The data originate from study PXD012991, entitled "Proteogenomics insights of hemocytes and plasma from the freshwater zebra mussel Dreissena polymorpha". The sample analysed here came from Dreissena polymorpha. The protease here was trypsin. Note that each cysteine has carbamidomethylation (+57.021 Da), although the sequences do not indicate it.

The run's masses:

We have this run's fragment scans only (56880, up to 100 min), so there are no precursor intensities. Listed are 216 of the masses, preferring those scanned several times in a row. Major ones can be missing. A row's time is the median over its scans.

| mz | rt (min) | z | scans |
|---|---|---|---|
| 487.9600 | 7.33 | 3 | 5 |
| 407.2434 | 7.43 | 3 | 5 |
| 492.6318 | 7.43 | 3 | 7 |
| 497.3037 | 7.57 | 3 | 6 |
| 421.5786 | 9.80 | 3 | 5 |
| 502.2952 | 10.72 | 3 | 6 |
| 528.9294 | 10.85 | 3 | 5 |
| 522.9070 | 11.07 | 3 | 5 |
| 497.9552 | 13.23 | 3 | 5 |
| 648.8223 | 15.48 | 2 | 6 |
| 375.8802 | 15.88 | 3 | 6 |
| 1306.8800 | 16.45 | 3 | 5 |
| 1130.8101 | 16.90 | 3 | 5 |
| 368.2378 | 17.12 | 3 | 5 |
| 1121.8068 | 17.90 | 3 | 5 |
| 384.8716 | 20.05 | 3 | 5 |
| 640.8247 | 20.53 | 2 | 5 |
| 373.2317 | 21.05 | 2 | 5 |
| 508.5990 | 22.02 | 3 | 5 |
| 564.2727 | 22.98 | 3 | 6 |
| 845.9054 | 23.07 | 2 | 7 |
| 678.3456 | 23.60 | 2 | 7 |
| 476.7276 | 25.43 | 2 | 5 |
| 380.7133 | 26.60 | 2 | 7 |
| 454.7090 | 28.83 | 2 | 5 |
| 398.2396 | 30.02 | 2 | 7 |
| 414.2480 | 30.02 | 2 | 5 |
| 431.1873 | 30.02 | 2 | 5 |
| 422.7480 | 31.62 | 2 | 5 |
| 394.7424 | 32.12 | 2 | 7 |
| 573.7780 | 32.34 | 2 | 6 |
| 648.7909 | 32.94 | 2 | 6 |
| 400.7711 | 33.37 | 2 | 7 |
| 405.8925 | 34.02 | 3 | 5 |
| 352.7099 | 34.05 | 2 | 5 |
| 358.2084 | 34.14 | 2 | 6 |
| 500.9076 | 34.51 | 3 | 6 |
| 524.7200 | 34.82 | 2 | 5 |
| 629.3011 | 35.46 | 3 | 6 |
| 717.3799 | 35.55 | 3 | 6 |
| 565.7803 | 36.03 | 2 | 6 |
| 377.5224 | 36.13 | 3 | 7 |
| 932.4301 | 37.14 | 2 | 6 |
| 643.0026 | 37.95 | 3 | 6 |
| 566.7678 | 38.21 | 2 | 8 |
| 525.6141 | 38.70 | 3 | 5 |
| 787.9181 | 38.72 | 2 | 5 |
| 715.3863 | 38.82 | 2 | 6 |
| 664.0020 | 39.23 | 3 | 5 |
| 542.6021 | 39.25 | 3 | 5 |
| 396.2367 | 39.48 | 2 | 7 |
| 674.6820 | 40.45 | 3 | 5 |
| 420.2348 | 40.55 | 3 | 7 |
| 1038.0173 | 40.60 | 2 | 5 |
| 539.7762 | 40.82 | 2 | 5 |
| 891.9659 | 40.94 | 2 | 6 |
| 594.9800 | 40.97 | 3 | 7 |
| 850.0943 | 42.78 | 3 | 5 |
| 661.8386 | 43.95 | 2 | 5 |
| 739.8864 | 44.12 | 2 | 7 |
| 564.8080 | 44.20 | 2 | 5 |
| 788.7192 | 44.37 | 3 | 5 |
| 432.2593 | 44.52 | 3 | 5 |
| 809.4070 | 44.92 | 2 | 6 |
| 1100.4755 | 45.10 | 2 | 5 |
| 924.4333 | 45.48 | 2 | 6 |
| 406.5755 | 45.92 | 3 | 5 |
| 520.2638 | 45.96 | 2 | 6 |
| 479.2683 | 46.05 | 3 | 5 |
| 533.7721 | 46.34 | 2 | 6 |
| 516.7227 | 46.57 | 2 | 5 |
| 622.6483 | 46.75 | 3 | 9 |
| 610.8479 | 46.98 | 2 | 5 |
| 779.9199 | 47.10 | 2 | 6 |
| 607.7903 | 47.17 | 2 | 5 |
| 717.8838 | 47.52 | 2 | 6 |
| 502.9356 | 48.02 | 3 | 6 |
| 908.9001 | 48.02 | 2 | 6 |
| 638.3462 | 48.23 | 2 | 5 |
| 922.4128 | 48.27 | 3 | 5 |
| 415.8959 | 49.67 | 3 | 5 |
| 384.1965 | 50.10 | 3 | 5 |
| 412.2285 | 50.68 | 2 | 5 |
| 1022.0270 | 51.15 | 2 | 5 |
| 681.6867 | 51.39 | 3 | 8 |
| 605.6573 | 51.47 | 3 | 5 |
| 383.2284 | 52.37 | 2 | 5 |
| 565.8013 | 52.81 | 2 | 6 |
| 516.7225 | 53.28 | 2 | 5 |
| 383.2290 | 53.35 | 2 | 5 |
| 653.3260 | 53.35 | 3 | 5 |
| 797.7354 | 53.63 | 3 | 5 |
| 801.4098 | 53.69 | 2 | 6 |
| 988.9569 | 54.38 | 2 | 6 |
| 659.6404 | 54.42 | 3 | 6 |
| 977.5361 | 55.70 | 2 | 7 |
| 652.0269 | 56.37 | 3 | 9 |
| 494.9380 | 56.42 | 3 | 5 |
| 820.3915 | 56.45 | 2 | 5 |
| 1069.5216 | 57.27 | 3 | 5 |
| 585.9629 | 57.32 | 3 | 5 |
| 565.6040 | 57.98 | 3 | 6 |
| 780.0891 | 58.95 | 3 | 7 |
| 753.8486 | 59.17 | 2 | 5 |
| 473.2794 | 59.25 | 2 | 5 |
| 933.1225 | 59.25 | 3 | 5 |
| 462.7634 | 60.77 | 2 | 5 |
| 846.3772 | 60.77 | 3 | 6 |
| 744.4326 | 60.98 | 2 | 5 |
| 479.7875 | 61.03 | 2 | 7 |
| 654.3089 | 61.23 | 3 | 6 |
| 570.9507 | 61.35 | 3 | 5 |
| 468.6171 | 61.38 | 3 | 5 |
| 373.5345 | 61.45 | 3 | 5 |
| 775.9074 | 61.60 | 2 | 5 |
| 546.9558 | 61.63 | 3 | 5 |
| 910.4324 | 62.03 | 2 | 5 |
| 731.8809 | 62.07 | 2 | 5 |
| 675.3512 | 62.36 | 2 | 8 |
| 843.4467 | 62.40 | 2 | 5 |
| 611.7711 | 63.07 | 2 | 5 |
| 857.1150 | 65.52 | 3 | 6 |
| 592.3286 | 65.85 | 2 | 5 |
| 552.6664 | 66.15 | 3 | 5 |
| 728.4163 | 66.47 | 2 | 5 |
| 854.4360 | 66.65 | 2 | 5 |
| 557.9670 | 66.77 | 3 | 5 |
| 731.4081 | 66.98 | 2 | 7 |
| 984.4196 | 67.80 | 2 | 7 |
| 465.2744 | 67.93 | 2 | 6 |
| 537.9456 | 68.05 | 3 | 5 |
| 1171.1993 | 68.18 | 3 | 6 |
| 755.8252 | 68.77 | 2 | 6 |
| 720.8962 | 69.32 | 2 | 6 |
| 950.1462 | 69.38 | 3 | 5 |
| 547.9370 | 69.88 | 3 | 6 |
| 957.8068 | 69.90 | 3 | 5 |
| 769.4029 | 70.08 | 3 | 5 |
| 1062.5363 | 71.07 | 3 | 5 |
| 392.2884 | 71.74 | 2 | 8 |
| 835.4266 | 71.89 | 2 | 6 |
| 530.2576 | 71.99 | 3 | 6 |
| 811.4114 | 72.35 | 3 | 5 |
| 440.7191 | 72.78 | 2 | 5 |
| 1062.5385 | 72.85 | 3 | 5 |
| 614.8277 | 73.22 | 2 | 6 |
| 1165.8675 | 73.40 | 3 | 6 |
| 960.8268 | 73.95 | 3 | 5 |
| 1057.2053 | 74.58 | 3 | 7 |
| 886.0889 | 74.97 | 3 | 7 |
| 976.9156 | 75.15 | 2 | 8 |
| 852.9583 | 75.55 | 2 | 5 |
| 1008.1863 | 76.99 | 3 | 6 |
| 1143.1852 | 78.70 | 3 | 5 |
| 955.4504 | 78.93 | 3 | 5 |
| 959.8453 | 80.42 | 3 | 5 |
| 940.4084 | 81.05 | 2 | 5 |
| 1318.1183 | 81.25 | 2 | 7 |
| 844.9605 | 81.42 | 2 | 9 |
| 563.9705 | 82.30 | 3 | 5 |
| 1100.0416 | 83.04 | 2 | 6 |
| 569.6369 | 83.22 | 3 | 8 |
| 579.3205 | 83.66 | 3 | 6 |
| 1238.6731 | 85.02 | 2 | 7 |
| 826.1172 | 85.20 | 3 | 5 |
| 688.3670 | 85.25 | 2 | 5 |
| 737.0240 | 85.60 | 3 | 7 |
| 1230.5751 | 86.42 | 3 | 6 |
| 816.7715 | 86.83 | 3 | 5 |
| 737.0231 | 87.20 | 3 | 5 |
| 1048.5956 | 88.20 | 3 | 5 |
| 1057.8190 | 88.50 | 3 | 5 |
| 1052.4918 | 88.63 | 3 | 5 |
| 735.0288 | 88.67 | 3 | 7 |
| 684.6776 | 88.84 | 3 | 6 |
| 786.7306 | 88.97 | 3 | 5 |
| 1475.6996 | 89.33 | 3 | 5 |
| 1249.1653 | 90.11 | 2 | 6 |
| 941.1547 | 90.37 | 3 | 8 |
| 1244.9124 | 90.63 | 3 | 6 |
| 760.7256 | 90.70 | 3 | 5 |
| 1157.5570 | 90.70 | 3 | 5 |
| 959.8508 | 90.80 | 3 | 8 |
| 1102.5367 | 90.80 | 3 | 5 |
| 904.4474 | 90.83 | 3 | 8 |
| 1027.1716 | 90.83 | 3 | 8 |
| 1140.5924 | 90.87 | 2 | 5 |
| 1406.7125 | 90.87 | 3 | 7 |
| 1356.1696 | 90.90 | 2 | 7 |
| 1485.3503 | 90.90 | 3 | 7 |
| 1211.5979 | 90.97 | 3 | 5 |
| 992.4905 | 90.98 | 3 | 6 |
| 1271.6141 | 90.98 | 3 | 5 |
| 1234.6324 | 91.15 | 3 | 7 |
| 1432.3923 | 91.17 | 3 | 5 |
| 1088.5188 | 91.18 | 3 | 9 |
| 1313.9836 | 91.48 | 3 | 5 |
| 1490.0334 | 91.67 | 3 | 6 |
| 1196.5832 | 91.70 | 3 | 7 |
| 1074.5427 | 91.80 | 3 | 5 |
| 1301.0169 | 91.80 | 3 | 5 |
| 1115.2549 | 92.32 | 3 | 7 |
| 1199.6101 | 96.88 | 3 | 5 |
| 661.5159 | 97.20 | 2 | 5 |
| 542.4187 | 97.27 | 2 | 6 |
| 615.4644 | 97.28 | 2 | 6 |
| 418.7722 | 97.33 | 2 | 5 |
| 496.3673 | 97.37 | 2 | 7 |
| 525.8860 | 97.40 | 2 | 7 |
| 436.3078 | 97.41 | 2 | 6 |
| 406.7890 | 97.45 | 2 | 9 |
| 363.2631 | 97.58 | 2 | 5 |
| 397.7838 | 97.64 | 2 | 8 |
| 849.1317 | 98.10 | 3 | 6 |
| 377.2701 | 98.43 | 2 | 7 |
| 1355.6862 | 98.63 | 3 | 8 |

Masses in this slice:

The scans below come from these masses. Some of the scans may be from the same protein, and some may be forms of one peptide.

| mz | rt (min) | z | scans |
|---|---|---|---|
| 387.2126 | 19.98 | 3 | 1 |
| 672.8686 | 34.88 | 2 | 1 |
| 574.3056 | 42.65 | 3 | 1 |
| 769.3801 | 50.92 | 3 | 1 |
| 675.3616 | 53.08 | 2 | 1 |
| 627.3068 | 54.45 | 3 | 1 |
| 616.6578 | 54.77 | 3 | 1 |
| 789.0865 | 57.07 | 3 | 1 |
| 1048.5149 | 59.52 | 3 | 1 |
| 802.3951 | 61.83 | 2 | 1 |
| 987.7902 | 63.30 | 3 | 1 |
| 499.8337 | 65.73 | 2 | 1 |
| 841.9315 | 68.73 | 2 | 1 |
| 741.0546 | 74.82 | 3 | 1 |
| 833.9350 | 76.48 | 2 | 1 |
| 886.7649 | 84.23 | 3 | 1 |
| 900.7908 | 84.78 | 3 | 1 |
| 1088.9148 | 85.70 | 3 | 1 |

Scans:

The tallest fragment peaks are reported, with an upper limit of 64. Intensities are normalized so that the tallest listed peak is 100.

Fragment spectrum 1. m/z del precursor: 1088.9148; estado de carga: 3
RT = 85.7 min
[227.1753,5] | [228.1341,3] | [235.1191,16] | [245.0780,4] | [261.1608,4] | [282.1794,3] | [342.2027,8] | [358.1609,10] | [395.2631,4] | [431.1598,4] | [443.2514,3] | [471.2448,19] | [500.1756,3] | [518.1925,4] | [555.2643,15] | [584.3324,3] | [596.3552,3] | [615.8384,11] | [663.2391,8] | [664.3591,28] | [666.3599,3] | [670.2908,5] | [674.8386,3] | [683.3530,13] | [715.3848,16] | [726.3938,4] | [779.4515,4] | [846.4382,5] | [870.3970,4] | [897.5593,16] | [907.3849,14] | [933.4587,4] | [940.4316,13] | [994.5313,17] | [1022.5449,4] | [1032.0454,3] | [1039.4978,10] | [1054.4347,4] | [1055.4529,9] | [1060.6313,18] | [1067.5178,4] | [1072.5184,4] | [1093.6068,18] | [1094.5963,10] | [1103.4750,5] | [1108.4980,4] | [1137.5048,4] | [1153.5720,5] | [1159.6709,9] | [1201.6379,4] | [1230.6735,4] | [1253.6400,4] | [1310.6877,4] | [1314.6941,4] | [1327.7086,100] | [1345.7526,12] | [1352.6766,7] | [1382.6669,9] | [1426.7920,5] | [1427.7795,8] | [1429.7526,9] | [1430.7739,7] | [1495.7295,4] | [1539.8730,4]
Annotated peaks: y11 1327.7086, y11^2 664.3591, b4 471.2448, y9 1093.6068, y8 994.5313, int. PH 235.1191, b12^2 715.3848, y10^2 615.8384, int. LDE 358.1609, b12 1429.7526, b3 342.2027, b2 227.1753, y12 1426.7920, y10 1230.6735, b10 1201.6379, y6 779.4515, y17-H2O^2 1022.5449, y11-NH3 1310.6877, y13 1539.8730, int. DE 245.0780, int. LF 261.1608, int. NL 228.1341, a4 443.2514, y5 666.3599, b5 584.3324
Best candidate: LLDEIKDNLFLDMYLVPHVNTLYSQIR via the M+2 peak (confidence 99%)
Source protein: PCI domain-containing protein (DPMN_026944, A0A9D4LW45)

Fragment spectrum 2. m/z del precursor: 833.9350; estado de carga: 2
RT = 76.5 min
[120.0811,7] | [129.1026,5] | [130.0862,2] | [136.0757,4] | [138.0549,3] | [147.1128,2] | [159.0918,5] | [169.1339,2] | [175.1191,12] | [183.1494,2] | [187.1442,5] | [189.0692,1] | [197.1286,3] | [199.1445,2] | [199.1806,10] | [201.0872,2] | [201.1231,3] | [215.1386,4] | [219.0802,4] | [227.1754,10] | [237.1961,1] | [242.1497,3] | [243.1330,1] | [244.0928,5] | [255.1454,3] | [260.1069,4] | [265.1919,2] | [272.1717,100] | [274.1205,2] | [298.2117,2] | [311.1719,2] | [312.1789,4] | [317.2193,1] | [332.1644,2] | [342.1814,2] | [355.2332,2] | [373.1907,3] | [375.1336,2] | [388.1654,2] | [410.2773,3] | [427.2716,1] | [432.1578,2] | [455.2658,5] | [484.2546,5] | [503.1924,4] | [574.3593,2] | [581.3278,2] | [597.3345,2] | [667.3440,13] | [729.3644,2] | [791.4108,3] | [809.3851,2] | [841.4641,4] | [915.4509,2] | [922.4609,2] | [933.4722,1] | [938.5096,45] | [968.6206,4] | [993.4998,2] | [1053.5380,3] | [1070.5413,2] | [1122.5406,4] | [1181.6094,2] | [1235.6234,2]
Annotated peaks: y2 272.1717, y8 938.5096, int. PPFIPD 667.3440, y1 175.1191, b2 227.1754, a2 199.1806, immonium F 120.0811, int. QD 244.0928, int. PPFI 455.2658, y4 484.2546, int. MQ 260.1069, y7 841.4641, int. LAG 242.1497, int. LAGM 373.1907, y2-NH3 255.1454, y9 1053.5380, b8-NH3 809.3851, int. MQD 375.1336, y5 597.3345, int. AGMQ 388.1654, int. GMQD 432.1578, int. PPF 342.1814, b4 355.2332, y10 1181.6094, b3 298.2117, b10 1070.5413, b7 729.3644, int. GM 189.0692
Best candidate: LLAGMQDPPFIPDPR (confidence 99%)
Source protein: G protein-coupled receptor kinase (DPMN_067418, A0A9D3YZM2)

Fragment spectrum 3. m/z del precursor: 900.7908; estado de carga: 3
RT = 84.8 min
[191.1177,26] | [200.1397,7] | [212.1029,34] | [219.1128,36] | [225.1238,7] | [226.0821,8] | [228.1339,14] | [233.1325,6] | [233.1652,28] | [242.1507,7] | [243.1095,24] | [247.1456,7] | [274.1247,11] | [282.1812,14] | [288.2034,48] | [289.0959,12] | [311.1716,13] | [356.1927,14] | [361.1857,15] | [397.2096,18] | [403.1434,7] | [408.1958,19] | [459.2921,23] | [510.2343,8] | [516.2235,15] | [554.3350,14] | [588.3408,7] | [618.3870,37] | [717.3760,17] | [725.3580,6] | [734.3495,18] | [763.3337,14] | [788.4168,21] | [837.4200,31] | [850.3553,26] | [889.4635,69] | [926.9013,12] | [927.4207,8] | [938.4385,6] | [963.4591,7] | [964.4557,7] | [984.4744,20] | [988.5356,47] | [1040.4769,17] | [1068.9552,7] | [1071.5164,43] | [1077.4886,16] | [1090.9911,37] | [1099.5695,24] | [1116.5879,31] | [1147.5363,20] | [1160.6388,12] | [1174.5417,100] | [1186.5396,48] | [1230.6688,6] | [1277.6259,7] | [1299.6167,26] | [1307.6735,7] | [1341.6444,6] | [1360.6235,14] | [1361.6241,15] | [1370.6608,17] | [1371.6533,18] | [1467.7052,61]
Annotated peaks: y8 889.4635, y9 988.5356, y10 1116.5879, y10-NH3 1099.5695, y4 459.2921, y7 788.4168, y6 717.3760, b5-NH3 510.2343, y5 588.3408, b8-NH3 938.4385
Best candidate: GVQNQLEWLCQNLQVTAEEAQLK via the M+1 peak (confidence 85%)
Source protein: Speckle targeted PIP5K1A-regulated poly(A) polymerase (DPMN_106336, A0A9D4K4Y5)

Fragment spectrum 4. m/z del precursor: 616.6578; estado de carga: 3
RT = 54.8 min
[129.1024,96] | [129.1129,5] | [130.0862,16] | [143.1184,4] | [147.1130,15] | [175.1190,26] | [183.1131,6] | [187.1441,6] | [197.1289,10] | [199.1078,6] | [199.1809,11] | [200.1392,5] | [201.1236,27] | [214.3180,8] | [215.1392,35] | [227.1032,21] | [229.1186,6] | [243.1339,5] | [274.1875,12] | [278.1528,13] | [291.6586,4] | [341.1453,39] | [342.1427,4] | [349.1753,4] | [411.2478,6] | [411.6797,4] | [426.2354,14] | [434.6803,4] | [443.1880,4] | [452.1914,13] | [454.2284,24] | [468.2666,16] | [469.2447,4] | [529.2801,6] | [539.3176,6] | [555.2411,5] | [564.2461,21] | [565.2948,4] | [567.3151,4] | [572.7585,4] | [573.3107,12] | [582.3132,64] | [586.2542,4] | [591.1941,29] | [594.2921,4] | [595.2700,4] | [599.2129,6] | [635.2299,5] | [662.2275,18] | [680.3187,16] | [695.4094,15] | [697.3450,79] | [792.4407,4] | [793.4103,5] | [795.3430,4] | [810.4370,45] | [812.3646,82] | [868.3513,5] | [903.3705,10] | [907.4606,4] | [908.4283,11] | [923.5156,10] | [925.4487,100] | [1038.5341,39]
Annotated peaks: y8 925.4487, y7 812.3646, b6 697.3450, y5 582.3132, b7 810.4370, y9 1038.5341, int. PEN 341.1453, a2 201.1236, y1 175.1190, y8-H2O^2 454.2284, int. PE 227.1032, y4 468.2666, b6-NH3 680.3187, y2 274.1875, y8-NH3 908.4283, b8 923.5156, b2 229.1186, int. PE-CO 199.1078, y3 411.2478, immonium R 129.1129, b7-NH3 793.4103, y7-NH3 795.3430, b10-H2O^2 567.3151, b6^2 349.1753, y5^2 291.6586, b5-H2O 565.2948
Best candidate: DLKPENILLDDNGHVR (confidence 99%)
Source protein: G protein-coupled receptor kinase (DPMN_067418, A0A9D3YZM2)

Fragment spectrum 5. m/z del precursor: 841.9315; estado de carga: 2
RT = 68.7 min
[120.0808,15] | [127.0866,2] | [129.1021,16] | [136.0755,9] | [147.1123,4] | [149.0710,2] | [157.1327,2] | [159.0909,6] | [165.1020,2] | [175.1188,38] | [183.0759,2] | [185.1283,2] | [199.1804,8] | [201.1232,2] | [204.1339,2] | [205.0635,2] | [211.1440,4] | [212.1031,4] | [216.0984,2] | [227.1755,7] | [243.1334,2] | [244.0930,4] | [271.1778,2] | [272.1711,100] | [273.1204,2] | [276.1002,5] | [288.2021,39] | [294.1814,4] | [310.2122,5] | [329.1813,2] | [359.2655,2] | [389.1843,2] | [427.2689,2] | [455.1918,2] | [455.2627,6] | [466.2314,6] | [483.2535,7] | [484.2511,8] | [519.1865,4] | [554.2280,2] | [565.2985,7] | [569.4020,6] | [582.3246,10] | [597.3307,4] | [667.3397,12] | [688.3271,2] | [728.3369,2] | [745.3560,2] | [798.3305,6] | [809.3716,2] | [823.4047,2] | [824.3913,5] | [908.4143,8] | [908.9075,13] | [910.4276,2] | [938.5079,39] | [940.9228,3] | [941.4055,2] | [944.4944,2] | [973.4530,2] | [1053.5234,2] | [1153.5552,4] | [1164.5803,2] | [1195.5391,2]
Against scan 2, this peptide measures about 15.99 Da heavier. Recurring here: that scan's b2, y1, y2, y4, y5 and y8. Moved by the same mass: that scan's b7 to 745.3560.
Annotated peaks: y2 272.1711, y8 938.5079, y1 175.1188, immonium F 120.0808, int. PPFIPD 667.3397, y4 484.2511, a2 199.1804, b2 227.1755, int. PPFI 455.2627, int. M[+15.9949]Q 276.1002, b8-H2O 824.3913, int. QD 244.0930, y5 597.3307, int. IP 211.1440, int. QD-CO 216.0984, int. GM[+15.9949] 205.0635, b7 745.3560, int. LAGM[+15.9949] 389.1843, int. LA-CO 157.1327, int. LA 185.1283
Best candidate: LLAGM[+15.9949]QDPPFIPDPR (confidence 99%)
Source protein: G protein-coupled receptor kinase (DPMN_067418, A0A9D3YZM2)

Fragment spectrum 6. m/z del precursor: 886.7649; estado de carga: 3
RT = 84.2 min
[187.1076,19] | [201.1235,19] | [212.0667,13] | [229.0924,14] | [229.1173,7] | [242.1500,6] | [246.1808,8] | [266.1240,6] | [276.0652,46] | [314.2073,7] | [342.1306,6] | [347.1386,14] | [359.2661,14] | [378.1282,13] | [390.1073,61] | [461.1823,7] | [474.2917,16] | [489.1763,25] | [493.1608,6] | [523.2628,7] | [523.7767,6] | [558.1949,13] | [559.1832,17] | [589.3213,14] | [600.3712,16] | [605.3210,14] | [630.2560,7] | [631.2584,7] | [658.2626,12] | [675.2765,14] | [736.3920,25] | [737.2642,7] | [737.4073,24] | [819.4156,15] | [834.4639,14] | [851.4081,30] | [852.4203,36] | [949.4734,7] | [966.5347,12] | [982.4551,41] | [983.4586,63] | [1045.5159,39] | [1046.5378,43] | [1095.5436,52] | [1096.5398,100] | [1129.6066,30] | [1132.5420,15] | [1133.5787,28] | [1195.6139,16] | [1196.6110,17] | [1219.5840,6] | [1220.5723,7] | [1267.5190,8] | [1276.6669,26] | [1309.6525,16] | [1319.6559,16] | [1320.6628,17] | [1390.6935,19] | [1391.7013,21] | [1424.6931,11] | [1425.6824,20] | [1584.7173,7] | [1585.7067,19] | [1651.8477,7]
Annotated peaks: y9 1045.5159, b2 201.1235, y10 1132.5420, y7 819.4156, y5 605.3210, b3 314.2073, y22-NH3^2 1220.5723, y9^2 523.2628, y11 1219.5840
Best candidate: SLLYLAQGVFGECSSPEDVLETSR via the M+1 peak (confidence 90%)
Source protein: Uncharacterized protein (DPMN_118002, A0A9D4JL97)

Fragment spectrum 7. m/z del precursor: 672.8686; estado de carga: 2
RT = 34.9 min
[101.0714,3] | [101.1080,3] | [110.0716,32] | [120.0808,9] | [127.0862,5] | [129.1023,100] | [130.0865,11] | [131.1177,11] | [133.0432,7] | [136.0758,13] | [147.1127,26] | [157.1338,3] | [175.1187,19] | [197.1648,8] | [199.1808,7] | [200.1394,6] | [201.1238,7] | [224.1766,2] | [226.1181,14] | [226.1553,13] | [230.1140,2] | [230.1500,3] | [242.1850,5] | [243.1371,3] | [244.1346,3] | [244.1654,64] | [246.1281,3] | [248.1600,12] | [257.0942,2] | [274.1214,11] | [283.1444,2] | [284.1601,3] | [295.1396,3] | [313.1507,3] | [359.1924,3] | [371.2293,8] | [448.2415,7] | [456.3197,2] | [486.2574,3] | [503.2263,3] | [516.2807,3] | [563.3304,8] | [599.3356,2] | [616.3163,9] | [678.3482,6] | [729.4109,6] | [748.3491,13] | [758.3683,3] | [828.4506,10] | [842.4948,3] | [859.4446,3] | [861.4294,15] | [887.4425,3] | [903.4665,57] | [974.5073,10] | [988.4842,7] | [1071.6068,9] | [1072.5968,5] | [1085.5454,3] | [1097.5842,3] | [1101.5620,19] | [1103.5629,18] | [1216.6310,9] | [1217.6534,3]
Annotated peaks: y1-H2O 129.1023, y2 244.1654, y1 147.1127, b9 1101.5620, y2-H2O 226.1553, b2 274.1214, y1-NH3 130.0865, y9 1071.6068, b5 616.3163, int. LEK 371.2293, immonium C(cam) 133.0432, y3 359.1924, immonium Q 101.0714, y7 842.4948, b4 503.2263, a2 246.1281, int. LEKD 486.2574, immonium K 101.1080
Best candidate: ICTQLLEKDPK (confidence 90%)
Source protein: G protein-coupled receptor kinase (DPMN_067418, A0A9D3YZM2)

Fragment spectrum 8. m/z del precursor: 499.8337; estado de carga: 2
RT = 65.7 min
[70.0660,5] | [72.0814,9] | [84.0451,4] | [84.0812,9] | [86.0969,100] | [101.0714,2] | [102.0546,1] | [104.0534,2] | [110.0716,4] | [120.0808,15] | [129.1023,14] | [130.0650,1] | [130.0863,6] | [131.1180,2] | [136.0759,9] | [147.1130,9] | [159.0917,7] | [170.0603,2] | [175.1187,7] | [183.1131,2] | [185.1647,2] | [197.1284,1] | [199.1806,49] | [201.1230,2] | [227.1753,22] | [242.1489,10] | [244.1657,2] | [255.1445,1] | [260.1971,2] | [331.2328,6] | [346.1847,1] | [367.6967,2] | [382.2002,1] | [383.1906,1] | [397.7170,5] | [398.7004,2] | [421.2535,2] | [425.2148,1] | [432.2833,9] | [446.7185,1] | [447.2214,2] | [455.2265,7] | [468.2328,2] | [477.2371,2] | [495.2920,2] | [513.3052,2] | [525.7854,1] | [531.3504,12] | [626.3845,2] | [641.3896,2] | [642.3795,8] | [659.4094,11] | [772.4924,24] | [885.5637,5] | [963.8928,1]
Annotated peaks: immonium L/I 86.0969, a2 199.1806, y7 772.4924, b2 227.1753, y1-H2O 129.1023, y5 531.3504, y6 659.4094, int. LQ 242.1489, y4 432.2833, immonium V 72.0814, y1 147.1130, immonium K-NH3 84.0812, y6-NH3 642.3795, y1-NH3 130.0863, y3 331.2328, immonium Q-NH3 84.0451, immonium Q 101.0714, y2 260.1971, int. VT-H2O 183.1131, int. VT 201.1230
Best candidate: LLLQVTALK (confidence 99%)
Source protein: Uncharacterized protein (DPMN_094366, A0A9D4R1W3)

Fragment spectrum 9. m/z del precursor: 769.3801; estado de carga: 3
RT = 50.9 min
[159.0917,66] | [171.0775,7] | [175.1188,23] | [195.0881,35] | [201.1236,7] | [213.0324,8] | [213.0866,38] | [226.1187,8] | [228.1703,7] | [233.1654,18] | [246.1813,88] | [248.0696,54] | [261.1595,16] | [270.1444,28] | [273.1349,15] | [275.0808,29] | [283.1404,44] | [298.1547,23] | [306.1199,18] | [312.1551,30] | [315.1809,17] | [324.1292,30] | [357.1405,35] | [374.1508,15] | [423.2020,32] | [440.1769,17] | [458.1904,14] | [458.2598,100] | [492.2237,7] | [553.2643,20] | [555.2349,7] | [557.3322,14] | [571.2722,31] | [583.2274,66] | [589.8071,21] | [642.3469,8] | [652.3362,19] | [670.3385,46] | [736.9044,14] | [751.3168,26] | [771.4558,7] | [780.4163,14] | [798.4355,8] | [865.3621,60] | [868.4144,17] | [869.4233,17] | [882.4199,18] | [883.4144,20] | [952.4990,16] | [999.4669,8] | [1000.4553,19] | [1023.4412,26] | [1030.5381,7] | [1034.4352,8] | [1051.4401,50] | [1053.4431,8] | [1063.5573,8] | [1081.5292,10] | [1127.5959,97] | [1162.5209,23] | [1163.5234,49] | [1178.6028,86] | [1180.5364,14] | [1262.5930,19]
Annotated peaks: y4 458.2598, y11 1127.5959, y2 246.1813, b5 583.2274, immonium W 159.0917, b8 865.3621, b9 1051.4401, int. PAN 283.1404, int. PD 213.0866, int. PGSD 357.1405, b2 195.0881, b4 423.2020, int. PGSDTI 571.2722, b3 324.1292, int. VPD 312.1551, a9 1023.4412, b7 751.3168, b10-NH3 1162.5209, b3-H2O 306.1199, int. WK 315.1809, int. PGSDT 458.1904, y5 557.3322, y2-H2O 228.1703, a5 555.2349, y10 1030.5381, y7 771.4558
Best candidate: HGEVCPANWKPGSDTIVPDVK (confidence 99%)
Source protein: Thioredoxin peroxidase (DPMN_083120, A0A9D4BHY5)

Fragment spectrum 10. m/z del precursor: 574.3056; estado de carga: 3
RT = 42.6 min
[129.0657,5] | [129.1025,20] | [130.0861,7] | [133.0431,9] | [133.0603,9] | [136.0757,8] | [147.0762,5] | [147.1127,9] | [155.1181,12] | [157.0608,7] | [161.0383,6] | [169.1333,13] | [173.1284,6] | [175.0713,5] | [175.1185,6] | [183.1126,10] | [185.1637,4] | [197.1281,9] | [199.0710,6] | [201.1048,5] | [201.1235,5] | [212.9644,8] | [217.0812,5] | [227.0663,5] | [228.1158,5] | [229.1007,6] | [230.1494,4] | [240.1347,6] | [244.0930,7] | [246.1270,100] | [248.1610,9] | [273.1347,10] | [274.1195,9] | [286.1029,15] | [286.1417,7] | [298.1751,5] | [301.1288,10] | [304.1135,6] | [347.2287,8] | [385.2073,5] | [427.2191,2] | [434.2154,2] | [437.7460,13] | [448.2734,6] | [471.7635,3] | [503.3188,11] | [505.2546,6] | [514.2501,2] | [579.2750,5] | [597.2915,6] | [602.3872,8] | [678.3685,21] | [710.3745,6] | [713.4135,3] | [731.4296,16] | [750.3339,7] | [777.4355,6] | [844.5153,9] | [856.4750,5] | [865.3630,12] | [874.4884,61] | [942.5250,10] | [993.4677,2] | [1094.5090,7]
Annotated peaks: a2 129.1025, y8 942.5250, y1 147.1127, immonium Y 136.0757, y1-NH3 130.0861, b3-H2O 240.1347, a3 230.1494, y8^2 471.7635
Best candidate: VGTVGYMAPEVVKNEK (confidence 60%)
Source protein: G protein-coupled receptor kinase (DPMN_067418, A0A9D3YZM2), if the peptide is right
Likely interfering peptide: CLPVTESTLK/2 at m/z 574.31, with b2 274.1195, y4 448.2734, y6 678.3685, y7 777.4355, y8 874.4884

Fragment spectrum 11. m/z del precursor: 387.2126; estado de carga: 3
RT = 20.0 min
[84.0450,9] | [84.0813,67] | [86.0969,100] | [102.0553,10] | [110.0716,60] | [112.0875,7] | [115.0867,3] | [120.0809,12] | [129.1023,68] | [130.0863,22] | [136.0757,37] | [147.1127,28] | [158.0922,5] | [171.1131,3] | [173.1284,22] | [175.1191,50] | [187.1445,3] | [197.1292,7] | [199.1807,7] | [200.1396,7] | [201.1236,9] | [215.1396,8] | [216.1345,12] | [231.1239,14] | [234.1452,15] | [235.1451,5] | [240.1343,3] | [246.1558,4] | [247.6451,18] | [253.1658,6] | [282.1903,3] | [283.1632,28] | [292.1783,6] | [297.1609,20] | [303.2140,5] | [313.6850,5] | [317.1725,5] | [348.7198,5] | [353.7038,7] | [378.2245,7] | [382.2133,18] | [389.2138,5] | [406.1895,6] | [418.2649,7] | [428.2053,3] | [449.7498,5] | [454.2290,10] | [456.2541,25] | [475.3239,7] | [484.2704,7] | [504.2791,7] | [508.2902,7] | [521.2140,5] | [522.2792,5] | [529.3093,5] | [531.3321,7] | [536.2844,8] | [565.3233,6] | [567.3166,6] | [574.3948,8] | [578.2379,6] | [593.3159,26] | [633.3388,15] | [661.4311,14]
Annotated peaks: immonium L/I 86.0969, y1-H2O 129.1023, immonium K-NH3 84.0813, immonium H 110.0716, immonium Y 136.0757, y1 147.1127, b5 593.3159, b4 456.2541, y1-NH3 130.0863, b5^2 297.1609, b7^2 382.2133, y2 234.1452, y2-H2O 216.1345, y4 454.2290, immonium E 102.0553, immonium E-H2O 84.0450, immonium R-NH3 112.0875, b6^2 353.7038, a5 565.3233, y5 567.3166, int. LG 171.1131
Best candidate: RELGHLGYSK (confidence 99%)
Source protein: Cytochrome b-c1 complex subunit 8 (DPMN_114563, A0A9D4KL70)

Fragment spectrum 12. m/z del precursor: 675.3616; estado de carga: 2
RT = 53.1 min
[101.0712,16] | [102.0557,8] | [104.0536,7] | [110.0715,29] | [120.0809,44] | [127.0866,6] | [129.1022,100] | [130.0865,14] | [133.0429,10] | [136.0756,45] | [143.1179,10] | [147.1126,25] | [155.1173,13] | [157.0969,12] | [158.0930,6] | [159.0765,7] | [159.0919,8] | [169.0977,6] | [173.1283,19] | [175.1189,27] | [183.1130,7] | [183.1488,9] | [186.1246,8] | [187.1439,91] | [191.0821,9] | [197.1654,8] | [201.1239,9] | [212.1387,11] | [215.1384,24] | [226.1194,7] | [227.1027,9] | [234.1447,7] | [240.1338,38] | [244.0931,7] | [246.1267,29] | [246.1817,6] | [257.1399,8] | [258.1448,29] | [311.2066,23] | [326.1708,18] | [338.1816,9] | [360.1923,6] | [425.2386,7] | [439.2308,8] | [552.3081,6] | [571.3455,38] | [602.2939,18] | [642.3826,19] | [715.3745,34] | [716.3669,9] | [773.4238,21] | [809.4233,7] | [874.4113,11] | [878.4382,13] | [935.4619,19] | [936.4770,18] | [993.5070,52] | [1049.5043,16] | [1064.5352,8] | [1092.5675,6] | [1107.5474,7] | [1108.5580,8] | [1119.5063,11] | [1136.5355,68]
Annotated peaks: a2 129.1022, y9 993.5070, immonium Y 136.0756, b3-H2O 240.1338, y5 571.3455, b3 258.1448, y1 147.1126, y7 773.4238, y6 642.3826, int. PEV 326.1708, y8 936.4770, y1-NH3 130.0865, b2 157.0969, immonium E 102.0557, int. PEVV 425.2386, immonium M 104.0536, y10 1092.5675, y2 246.1817
Best candidate: VGTVGYMAPEVVK (confidence 99%)
Source protein: G protein-coupled receptor kinase (DPMN_067418, A0A9D3YZM2)

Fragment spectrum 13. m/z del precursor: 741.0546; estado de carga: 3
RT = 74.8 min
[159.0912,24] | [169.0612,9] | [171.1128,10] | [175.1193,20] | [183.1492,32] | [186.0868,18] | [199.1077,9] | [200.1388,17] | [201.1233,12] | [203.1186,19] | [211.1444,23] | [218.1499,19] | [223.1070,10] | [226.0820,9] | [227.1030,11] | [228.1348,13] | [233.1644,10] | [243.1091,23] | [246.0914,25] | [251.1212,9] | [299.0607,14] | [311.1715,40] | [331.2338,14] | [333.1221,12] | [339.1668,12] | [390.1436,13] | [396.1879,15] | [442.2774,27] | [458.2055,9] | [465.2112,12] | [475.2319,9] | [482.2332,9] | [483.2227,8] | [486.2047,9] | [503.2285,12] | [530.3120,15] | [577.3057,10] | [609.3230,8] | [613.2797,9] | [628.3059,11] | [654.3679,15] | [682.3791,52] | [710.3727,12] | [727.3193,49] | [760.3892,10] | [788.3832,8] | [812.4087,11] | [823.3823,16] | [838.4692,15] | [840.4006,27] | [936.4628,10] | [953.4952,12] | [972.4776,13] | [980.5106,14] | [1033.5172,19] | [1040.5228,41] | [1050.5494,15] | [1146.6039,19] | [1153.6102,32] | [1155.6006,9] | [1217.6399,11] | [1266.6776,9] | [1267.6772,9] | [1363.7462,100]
Annotated peaks: y12 1363.7462, y12^2 682.3791, b8-H2O 727.3193, y9 1040.5228, y10 1153.6102, int. IP-CO 183.1492, b9-H2O 840.4006, int. MN 246.0914, int. IP 211.1444, b3 243.1091, y2 218.1499, b2 186.0868, y2-H2O 200.1388, b11-H2O 1050.5494, b5-NH3 396.1879, y7 838.4692, y3 331.2338, int. GSMN 390.1436, int. NI 228.1348, y8 953.4952, y2-NH3 201.1233, int. SMN 333.1221, b4-NH3 339.1668, y6 710.3727, y10^2 577.3057, y8-NH3 936.4628, int. GL 171.1128, b7-H2O 613.2797, b2-NH3 169.0612, b3-NH3 226.0820, b6-H2O 482.2332, y5 609.3230, b6-NH3 483.2227
Best candidate: QGGLGSMNIPILSDKTYDIAK (confidence 99%)
Source protein: Thioredoxin peroxidase (DPMN_083120, A0A9D4BHY5)

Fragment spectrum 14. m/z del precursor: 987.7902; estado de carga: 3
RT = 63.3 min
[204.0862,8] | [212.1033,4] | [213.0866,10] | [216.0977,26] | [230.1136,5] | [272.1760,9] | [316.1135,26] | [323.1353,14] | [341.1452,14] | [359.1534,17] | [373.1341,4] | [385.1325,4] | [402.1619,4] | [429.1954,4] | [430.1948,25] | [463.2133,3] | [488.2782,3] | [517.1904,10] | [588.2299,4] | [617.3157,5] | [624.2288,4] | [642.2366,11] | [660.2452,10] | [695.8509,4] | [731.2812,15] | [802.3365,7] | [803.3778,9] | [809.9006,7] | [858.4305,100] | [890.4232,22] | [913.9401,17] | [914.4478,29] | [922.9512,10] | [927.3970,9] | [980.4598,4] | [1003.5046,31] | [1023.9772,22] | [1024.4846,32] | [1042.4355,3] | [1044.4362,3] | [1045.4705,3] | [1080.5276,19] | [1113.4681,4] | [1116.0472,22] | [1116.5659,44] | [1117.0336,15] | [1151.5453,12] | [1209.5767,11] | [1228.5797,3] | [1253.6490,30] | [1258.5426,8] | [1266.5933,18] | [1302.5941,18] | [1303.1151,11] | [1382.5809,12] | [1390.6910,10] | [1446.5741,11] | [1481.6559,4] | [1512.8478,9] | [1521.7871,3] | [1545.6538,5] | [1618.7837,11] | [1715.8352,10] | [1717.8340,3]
Annotated peaks: y15^2 858.4305, y18^2 isotope 1024.4846, y9 1003.5046, y11 1253.6490, y16-NH3^2 914.4478, int. GEE 316.1135, int. SQ 216.0977, b4 430.1948, y20^2 1116.0472, y8 890.4232, y18^2 1023.9772, y19^2 1080.5276, y23^2 1266.5933, y16-H2O^2 913.9401, b3 359.1534, b7 731.2812, b3-H2O 341.1452, y21^2 1151.5453, b6-H2O 642.2366, y14 1618.7837, y15 1715.8352, y12 1390.6910, b6 660.2452, y16^2 922.9512, b2-H2O 213.0866, y7 803.3778, y14^2 809.9006, b8 802.3365, y5 617.3157, int. ADDA 373.1341, int. SQAD 402.1619, y17^2 980.4598, y12^2 695.8509, int. PPMH 463.2133, y4 488.2782
Best candidate: [+42.0106]-TSQADDAALSDEPPMHHIISGEEEIAR (confidence 99%)
Source protein: Mitochondria-eating protein C-terminal domain-containing protein (DPMN_102923, A0A9D4H8X0)

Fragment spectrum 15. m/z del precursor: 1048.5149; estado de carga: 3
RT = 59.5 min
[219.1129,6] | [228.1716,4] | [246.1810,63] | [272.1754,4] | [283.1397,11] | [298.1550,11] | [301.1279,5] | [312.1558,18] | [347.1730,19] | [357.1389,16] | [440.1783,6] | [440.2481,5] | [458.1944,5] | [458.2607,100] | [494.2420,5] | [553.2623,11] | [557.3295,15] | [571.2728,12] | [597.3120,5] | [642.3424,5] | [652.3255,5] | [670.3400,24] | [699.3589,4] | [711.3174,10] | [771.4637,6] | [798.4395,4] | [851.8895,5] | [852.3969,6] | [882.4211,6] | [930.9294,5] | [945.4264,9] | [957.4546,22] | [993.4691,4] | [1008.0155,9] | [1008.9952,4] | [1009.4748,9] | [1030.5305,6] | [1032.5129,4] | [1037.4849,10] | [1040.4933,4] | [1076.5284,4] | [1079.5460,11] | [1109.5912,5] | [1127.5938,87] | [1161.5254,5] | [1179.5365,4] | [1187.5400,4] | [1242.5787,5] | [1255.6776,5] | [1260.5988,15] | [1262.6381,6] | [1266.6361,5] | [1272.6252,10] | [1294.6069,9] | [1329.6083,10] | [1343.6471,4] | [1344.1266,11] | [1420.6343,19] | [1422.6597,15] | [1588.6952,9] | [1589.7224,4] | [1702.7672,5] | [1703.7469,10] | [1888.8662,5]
Compared with scan 9, the neutral mass is about 837.40 Da heavier. The peaks in common include scan 9's y2, y4, y5, y7, y10 and y11. Moved by the same mass: that scan's b3 to 1161.5254 (b10 here), b4 to 1260.5988 (b11 here), b5 to 1420.6343 (b12 here), b7 to 1588.6952 (b14 here), b8 to 1702.7672 (b15 here).
Annotated peaks: y4 458.2607, y11 1127.5938, y2 246.1810, b8-H2O 957.4546, b3 347.1730, b12 1420.6343, int. VPD 312.1558, int. PGSD 357.1389, y5 557.3295, b11 1260.5988, int. PGSDTI 571.2728, int. PAN 283.1397, b14 1588.6952, y10 1030.5305, b2 219.1129, b15^2 isotope 852.3969, y7 771.4637, b16 1888.8662, y12 1255.6776, int. NW 301.1279, y11-H2O 1109.5912, y23-NH3^2 1266.6361, b15 1702.7672, y4-H2O 440.2481, b4 494.2420, b10 1161.5254, b11-H2O 1242.5787, int. PANWK 597.3120, b15^2 851.8895, b24^2 1343.6471, y2-H2O 228.1716, y20-NH3^2 1076.5284
Best candidate: AFQFTDKHGEVCPANWKPGSDTIVPDVK (confidence 99%)
Source protein: Thioredoxin peroxidase (DPMN_083120, A0A9D4BHY5)

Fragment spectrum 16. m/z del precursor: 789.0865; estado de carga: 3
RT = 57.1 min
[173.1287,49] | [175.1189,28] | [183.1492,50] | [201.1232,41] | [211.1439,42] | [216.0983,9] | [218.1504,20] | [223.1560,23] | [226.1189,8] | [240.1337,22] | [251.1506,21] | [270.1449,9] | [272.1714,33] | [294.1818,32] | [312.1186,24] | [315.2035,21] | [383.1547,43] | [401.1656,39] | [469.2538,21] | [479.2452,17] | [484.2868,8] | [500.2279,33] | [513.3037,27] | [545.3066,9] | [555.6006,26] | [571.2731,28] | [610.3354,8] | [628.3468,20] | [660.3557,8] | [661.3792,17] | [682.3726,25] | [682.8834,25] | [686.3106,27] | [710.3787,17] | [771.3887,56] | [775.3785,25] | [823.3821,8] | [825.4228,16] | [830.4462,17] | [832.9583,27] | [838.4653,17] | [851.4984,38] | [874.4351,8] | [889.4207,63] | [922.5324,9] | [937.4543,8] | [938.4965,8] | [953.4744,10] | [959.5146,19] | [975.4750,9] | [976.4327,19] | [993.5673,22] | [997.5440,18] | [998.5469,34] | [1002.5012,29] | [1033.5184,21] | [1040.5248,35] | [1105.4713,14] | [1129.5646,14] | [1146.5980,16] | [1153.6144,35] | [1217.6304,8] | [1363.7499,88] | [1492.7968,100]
Against scan 13, this peptide measures about 144.10 Da heavier. The peaks in common include scan 13's y2, y6, y7, y9, y10, y12 and y12^2.
Annotated peaks: y12 1363.7499, b9 889.4207, y2-NH3 201.1232, y10 1153.6144, y9 1040.5248, b10 1002.5012, b8 775.3785, y12^2 682.3726, b2-NH3 240.1337, y2 218.1504, b7 628.3468, y6 710.3787, y7 838.4653, b9-CH4SO 825.4228, b5 484.2868, b7-H2O 610.3354
Best candidate: KQGGLGSM[+15.9949]NIPILSDKTYDIAK (confidence 90%)
Source protein: Thioredoxin peroxidase (DPMN_083120, A0A9D4BHY5)

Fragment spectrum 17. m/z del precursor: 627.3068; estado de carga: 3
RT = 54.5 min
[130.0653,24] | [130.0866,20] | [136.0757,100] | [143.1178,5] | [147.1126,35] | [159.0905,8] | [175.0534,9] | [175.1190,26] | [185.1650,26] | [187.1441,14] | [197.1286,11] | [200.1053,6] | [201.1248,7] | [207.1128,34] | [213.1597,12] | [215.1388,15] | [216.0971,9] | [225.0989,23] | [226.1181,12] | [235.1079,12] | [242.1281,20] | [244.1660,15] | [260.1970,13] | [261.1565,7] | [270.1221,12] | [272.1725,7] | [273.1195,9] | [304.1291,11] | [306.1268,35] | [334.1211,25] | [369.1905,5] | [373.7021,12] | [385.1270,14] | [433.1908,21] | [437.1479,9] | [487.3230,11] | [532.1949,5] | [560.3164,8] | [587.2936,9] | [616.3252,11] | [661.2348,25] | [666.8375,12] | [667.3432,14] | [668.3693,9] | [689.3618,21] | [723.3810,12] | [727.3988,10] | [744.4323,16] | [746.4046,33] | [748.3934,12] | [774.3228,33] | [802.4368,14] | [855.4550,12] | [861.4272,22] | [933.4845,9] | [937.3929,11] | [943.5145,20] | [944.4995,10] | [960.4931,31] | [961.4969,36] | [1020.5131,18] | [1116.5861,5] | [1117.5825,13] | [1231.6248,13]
Annotated peaks: immonium Y 136.0757, y1 147.1126, b6 774.3228, b5 661.2348, b2 225.0989, y1-NH3 130.0866, y8 943.5145, y6 744.4323, y4^2 244.1660, b3 385.1270, y3^2 187.1441, y2 260.1970, y12^2 748.3934, y7-NH3 855.4550, y4 487.3230, b7 937.3929, y6-NH3 727.3988, int. CFE 437.1479, b4 532.1949
Best candidate: SHCFELYAQQENIIK (confidence 99%)
Source protein: Cytohesin-1 (DPMN_035267, A0A9D4RKV2)
Likely interfering peptide: M[+15.9949]WVLTNGVVDSRPCVK/3 at m/z 626.32, with b2 334.1211, b3 433.1908, y7 861.4272, y8 960.4931, y10 1116.5861

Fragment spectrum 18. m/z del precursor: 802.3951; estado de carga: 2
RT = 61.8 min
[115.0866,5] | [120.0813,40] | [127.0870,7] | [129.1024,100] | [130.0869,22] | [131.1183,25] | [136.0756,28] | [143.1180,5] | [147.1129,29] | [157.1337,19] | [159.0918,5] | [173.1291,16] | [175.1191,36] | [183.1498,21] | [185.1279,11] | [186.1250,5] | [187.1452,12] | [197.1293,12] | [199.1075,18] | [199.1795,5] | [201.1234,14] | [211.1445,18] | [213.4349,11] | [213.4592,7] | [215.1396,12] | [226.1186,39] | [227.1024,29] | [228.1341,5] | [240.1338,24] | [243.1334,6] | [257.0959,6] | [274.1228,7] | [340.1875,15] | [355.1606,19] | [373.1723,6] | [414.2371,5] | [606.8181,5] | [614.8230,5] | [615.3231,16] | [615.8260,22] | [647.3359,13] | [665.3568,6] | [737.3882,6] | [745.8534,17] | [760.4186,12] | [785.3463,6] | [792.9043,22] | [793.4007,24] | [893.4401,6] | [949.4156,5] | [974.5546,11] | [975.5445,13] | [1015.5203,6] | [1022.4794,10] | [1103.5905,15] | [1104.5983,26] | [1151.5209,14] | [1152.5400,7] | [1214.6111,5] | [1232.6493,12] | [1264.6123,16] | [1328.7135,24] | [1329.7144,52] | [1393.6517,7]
Annotated peaks: y1-H2O 129.1024, immonium F 120.0813, y1 147.1129, y1-NH3 130.0869, a2 183.1498, b2 211.1445, y12^2 745.8534, y10 1264.6123, b3 340.1875, y9 1151.5209, y8 1022.4794, y11 1393.6517, y7 893.4401
Best candidate: IPELEEENENFIK (confidence 98%)
Source protein: a variant or close relative of Mitochondria-eating protein C-terminal domain-containing protein (DPMN_102923, A0A9D4H8X0)

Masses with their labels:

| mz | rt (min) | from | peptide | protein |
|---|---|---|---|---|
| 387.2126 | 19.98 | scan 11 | RELGHLGYSK | Cytochrome b-c1 complex subunit 8 (A0A9D4KL70) |
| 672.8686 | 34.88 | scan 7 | ICTQLLEKDPK | G protein-coupled receptor kinase (A0A9D3YZM2) |
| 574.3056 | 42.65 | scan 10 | VGTVGYMAPEVVKNEK (uncertain) | G protein-coupled receptor kinase (A0A9D3YZM2), if the peptide is right |
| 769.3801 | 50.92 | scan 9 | HGEVCPANWKPGSDTIVPDVK | Thioredoxin peroxidase (A0A9D4BHY5) |
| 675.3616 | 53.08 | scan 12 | VGTVGYMAPEVVK | G protein-coupled receptor kinase (A0A9D3YZM2) |
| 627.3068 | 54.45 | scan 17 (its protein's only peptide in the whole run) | SHCFELYAQQENIIK | Cytohesin-1 (A0A9D4RKV2) (rests on one peptide) |
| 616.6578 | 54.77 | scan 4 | DLKPENILLDDNGHVR | G protein-coupled receptor kinase (A0A9D3YZM2) |
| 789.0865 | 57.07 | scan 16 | KQGGLGSM[+15.9949]NIPILSDKTYDIAK | Thioredoxin peroxidase (A0A9D4BHY5) |
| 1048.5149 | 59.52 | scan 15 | AFQFTDKHGEVCPANWKPGSDTIVPDVK | Thioredoxin peroxidase (A0A9D4BHY5) |
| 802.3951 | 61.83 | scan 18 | IPELEEENENFIK | a variant or close relative of Mitochondria-eating protein C-terminal domain-containing protein (A0A9D4H8X0) |
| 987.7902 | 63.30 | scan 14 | [+42.0106]-TSQADDAALSDEPPMHHIISGEEEIAR | Mitochondria-eating protein C-terminal domain-containing protein (A0A9D4H8X0) |
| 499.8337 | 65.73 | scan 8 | LLLQVTALK | Uncharacterized protein (A0A9D4R1W3) |
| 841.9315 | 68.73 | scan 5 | LLAGM[+15.9949]QDPPFIPDPR | G protein-coupled receptor kinase (A0A9D3YZM2) |
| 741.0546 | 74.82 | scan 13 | QGGLGSMNIPILSDKTYDIAK | Thioredoxin peroxidase (A0A9D4BHY5) |
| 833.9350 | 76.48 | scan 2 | LLAGMQDPPFIPDPR | G protein-coupled receptor kinase (A0A9D3YZM2) |
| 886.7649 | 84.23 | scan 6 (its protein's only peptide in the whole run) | SLLYLAQGVFGECSSPEDVLETSR via the M+1 peak | Uncharacterized protein (A0A9D4JL97) (rests on one peptide) |
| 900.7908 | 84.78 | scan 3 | GVQNQLEWLCQNLQVTAEEAQLK via the M+1 peak | Speckle targeted PIP5K1A-regulated poly(A) polymerase (A0A9D4K4Y5) |
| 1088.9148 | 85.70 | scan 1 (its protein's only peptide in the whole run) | LLDEIKDNLFLDMYLVPHVNTLYSQIR via the M+2 peak | PCI domain-containing protein (A0A9D4LW45) (rests on one peptide) |

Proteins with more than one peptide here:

- Scans 2, 4, 5, 7 and 12: 4 peptides of G protein-coupled receptor kinase (DPMN_067418, A0A9D3YZM2). These scans cover residues 312-327, 347-359, 420-430 and 457-471 of its 566 residues. Scan 10 may belong here too.
- Scans 9, 13, 15 and 16: 4 peptides of Thioredoxin peroxidase (DPMN_083120, A0A9D4BHY5). These scans cover residues 92-113 and 161-188 of its 198 residues.
- Scans 14 and 18: 2 peptides of Mitochondria-eating protein C-terminal domain-containing protein (DPMN_102923, A0A9D4H8X0) or of its close relatives.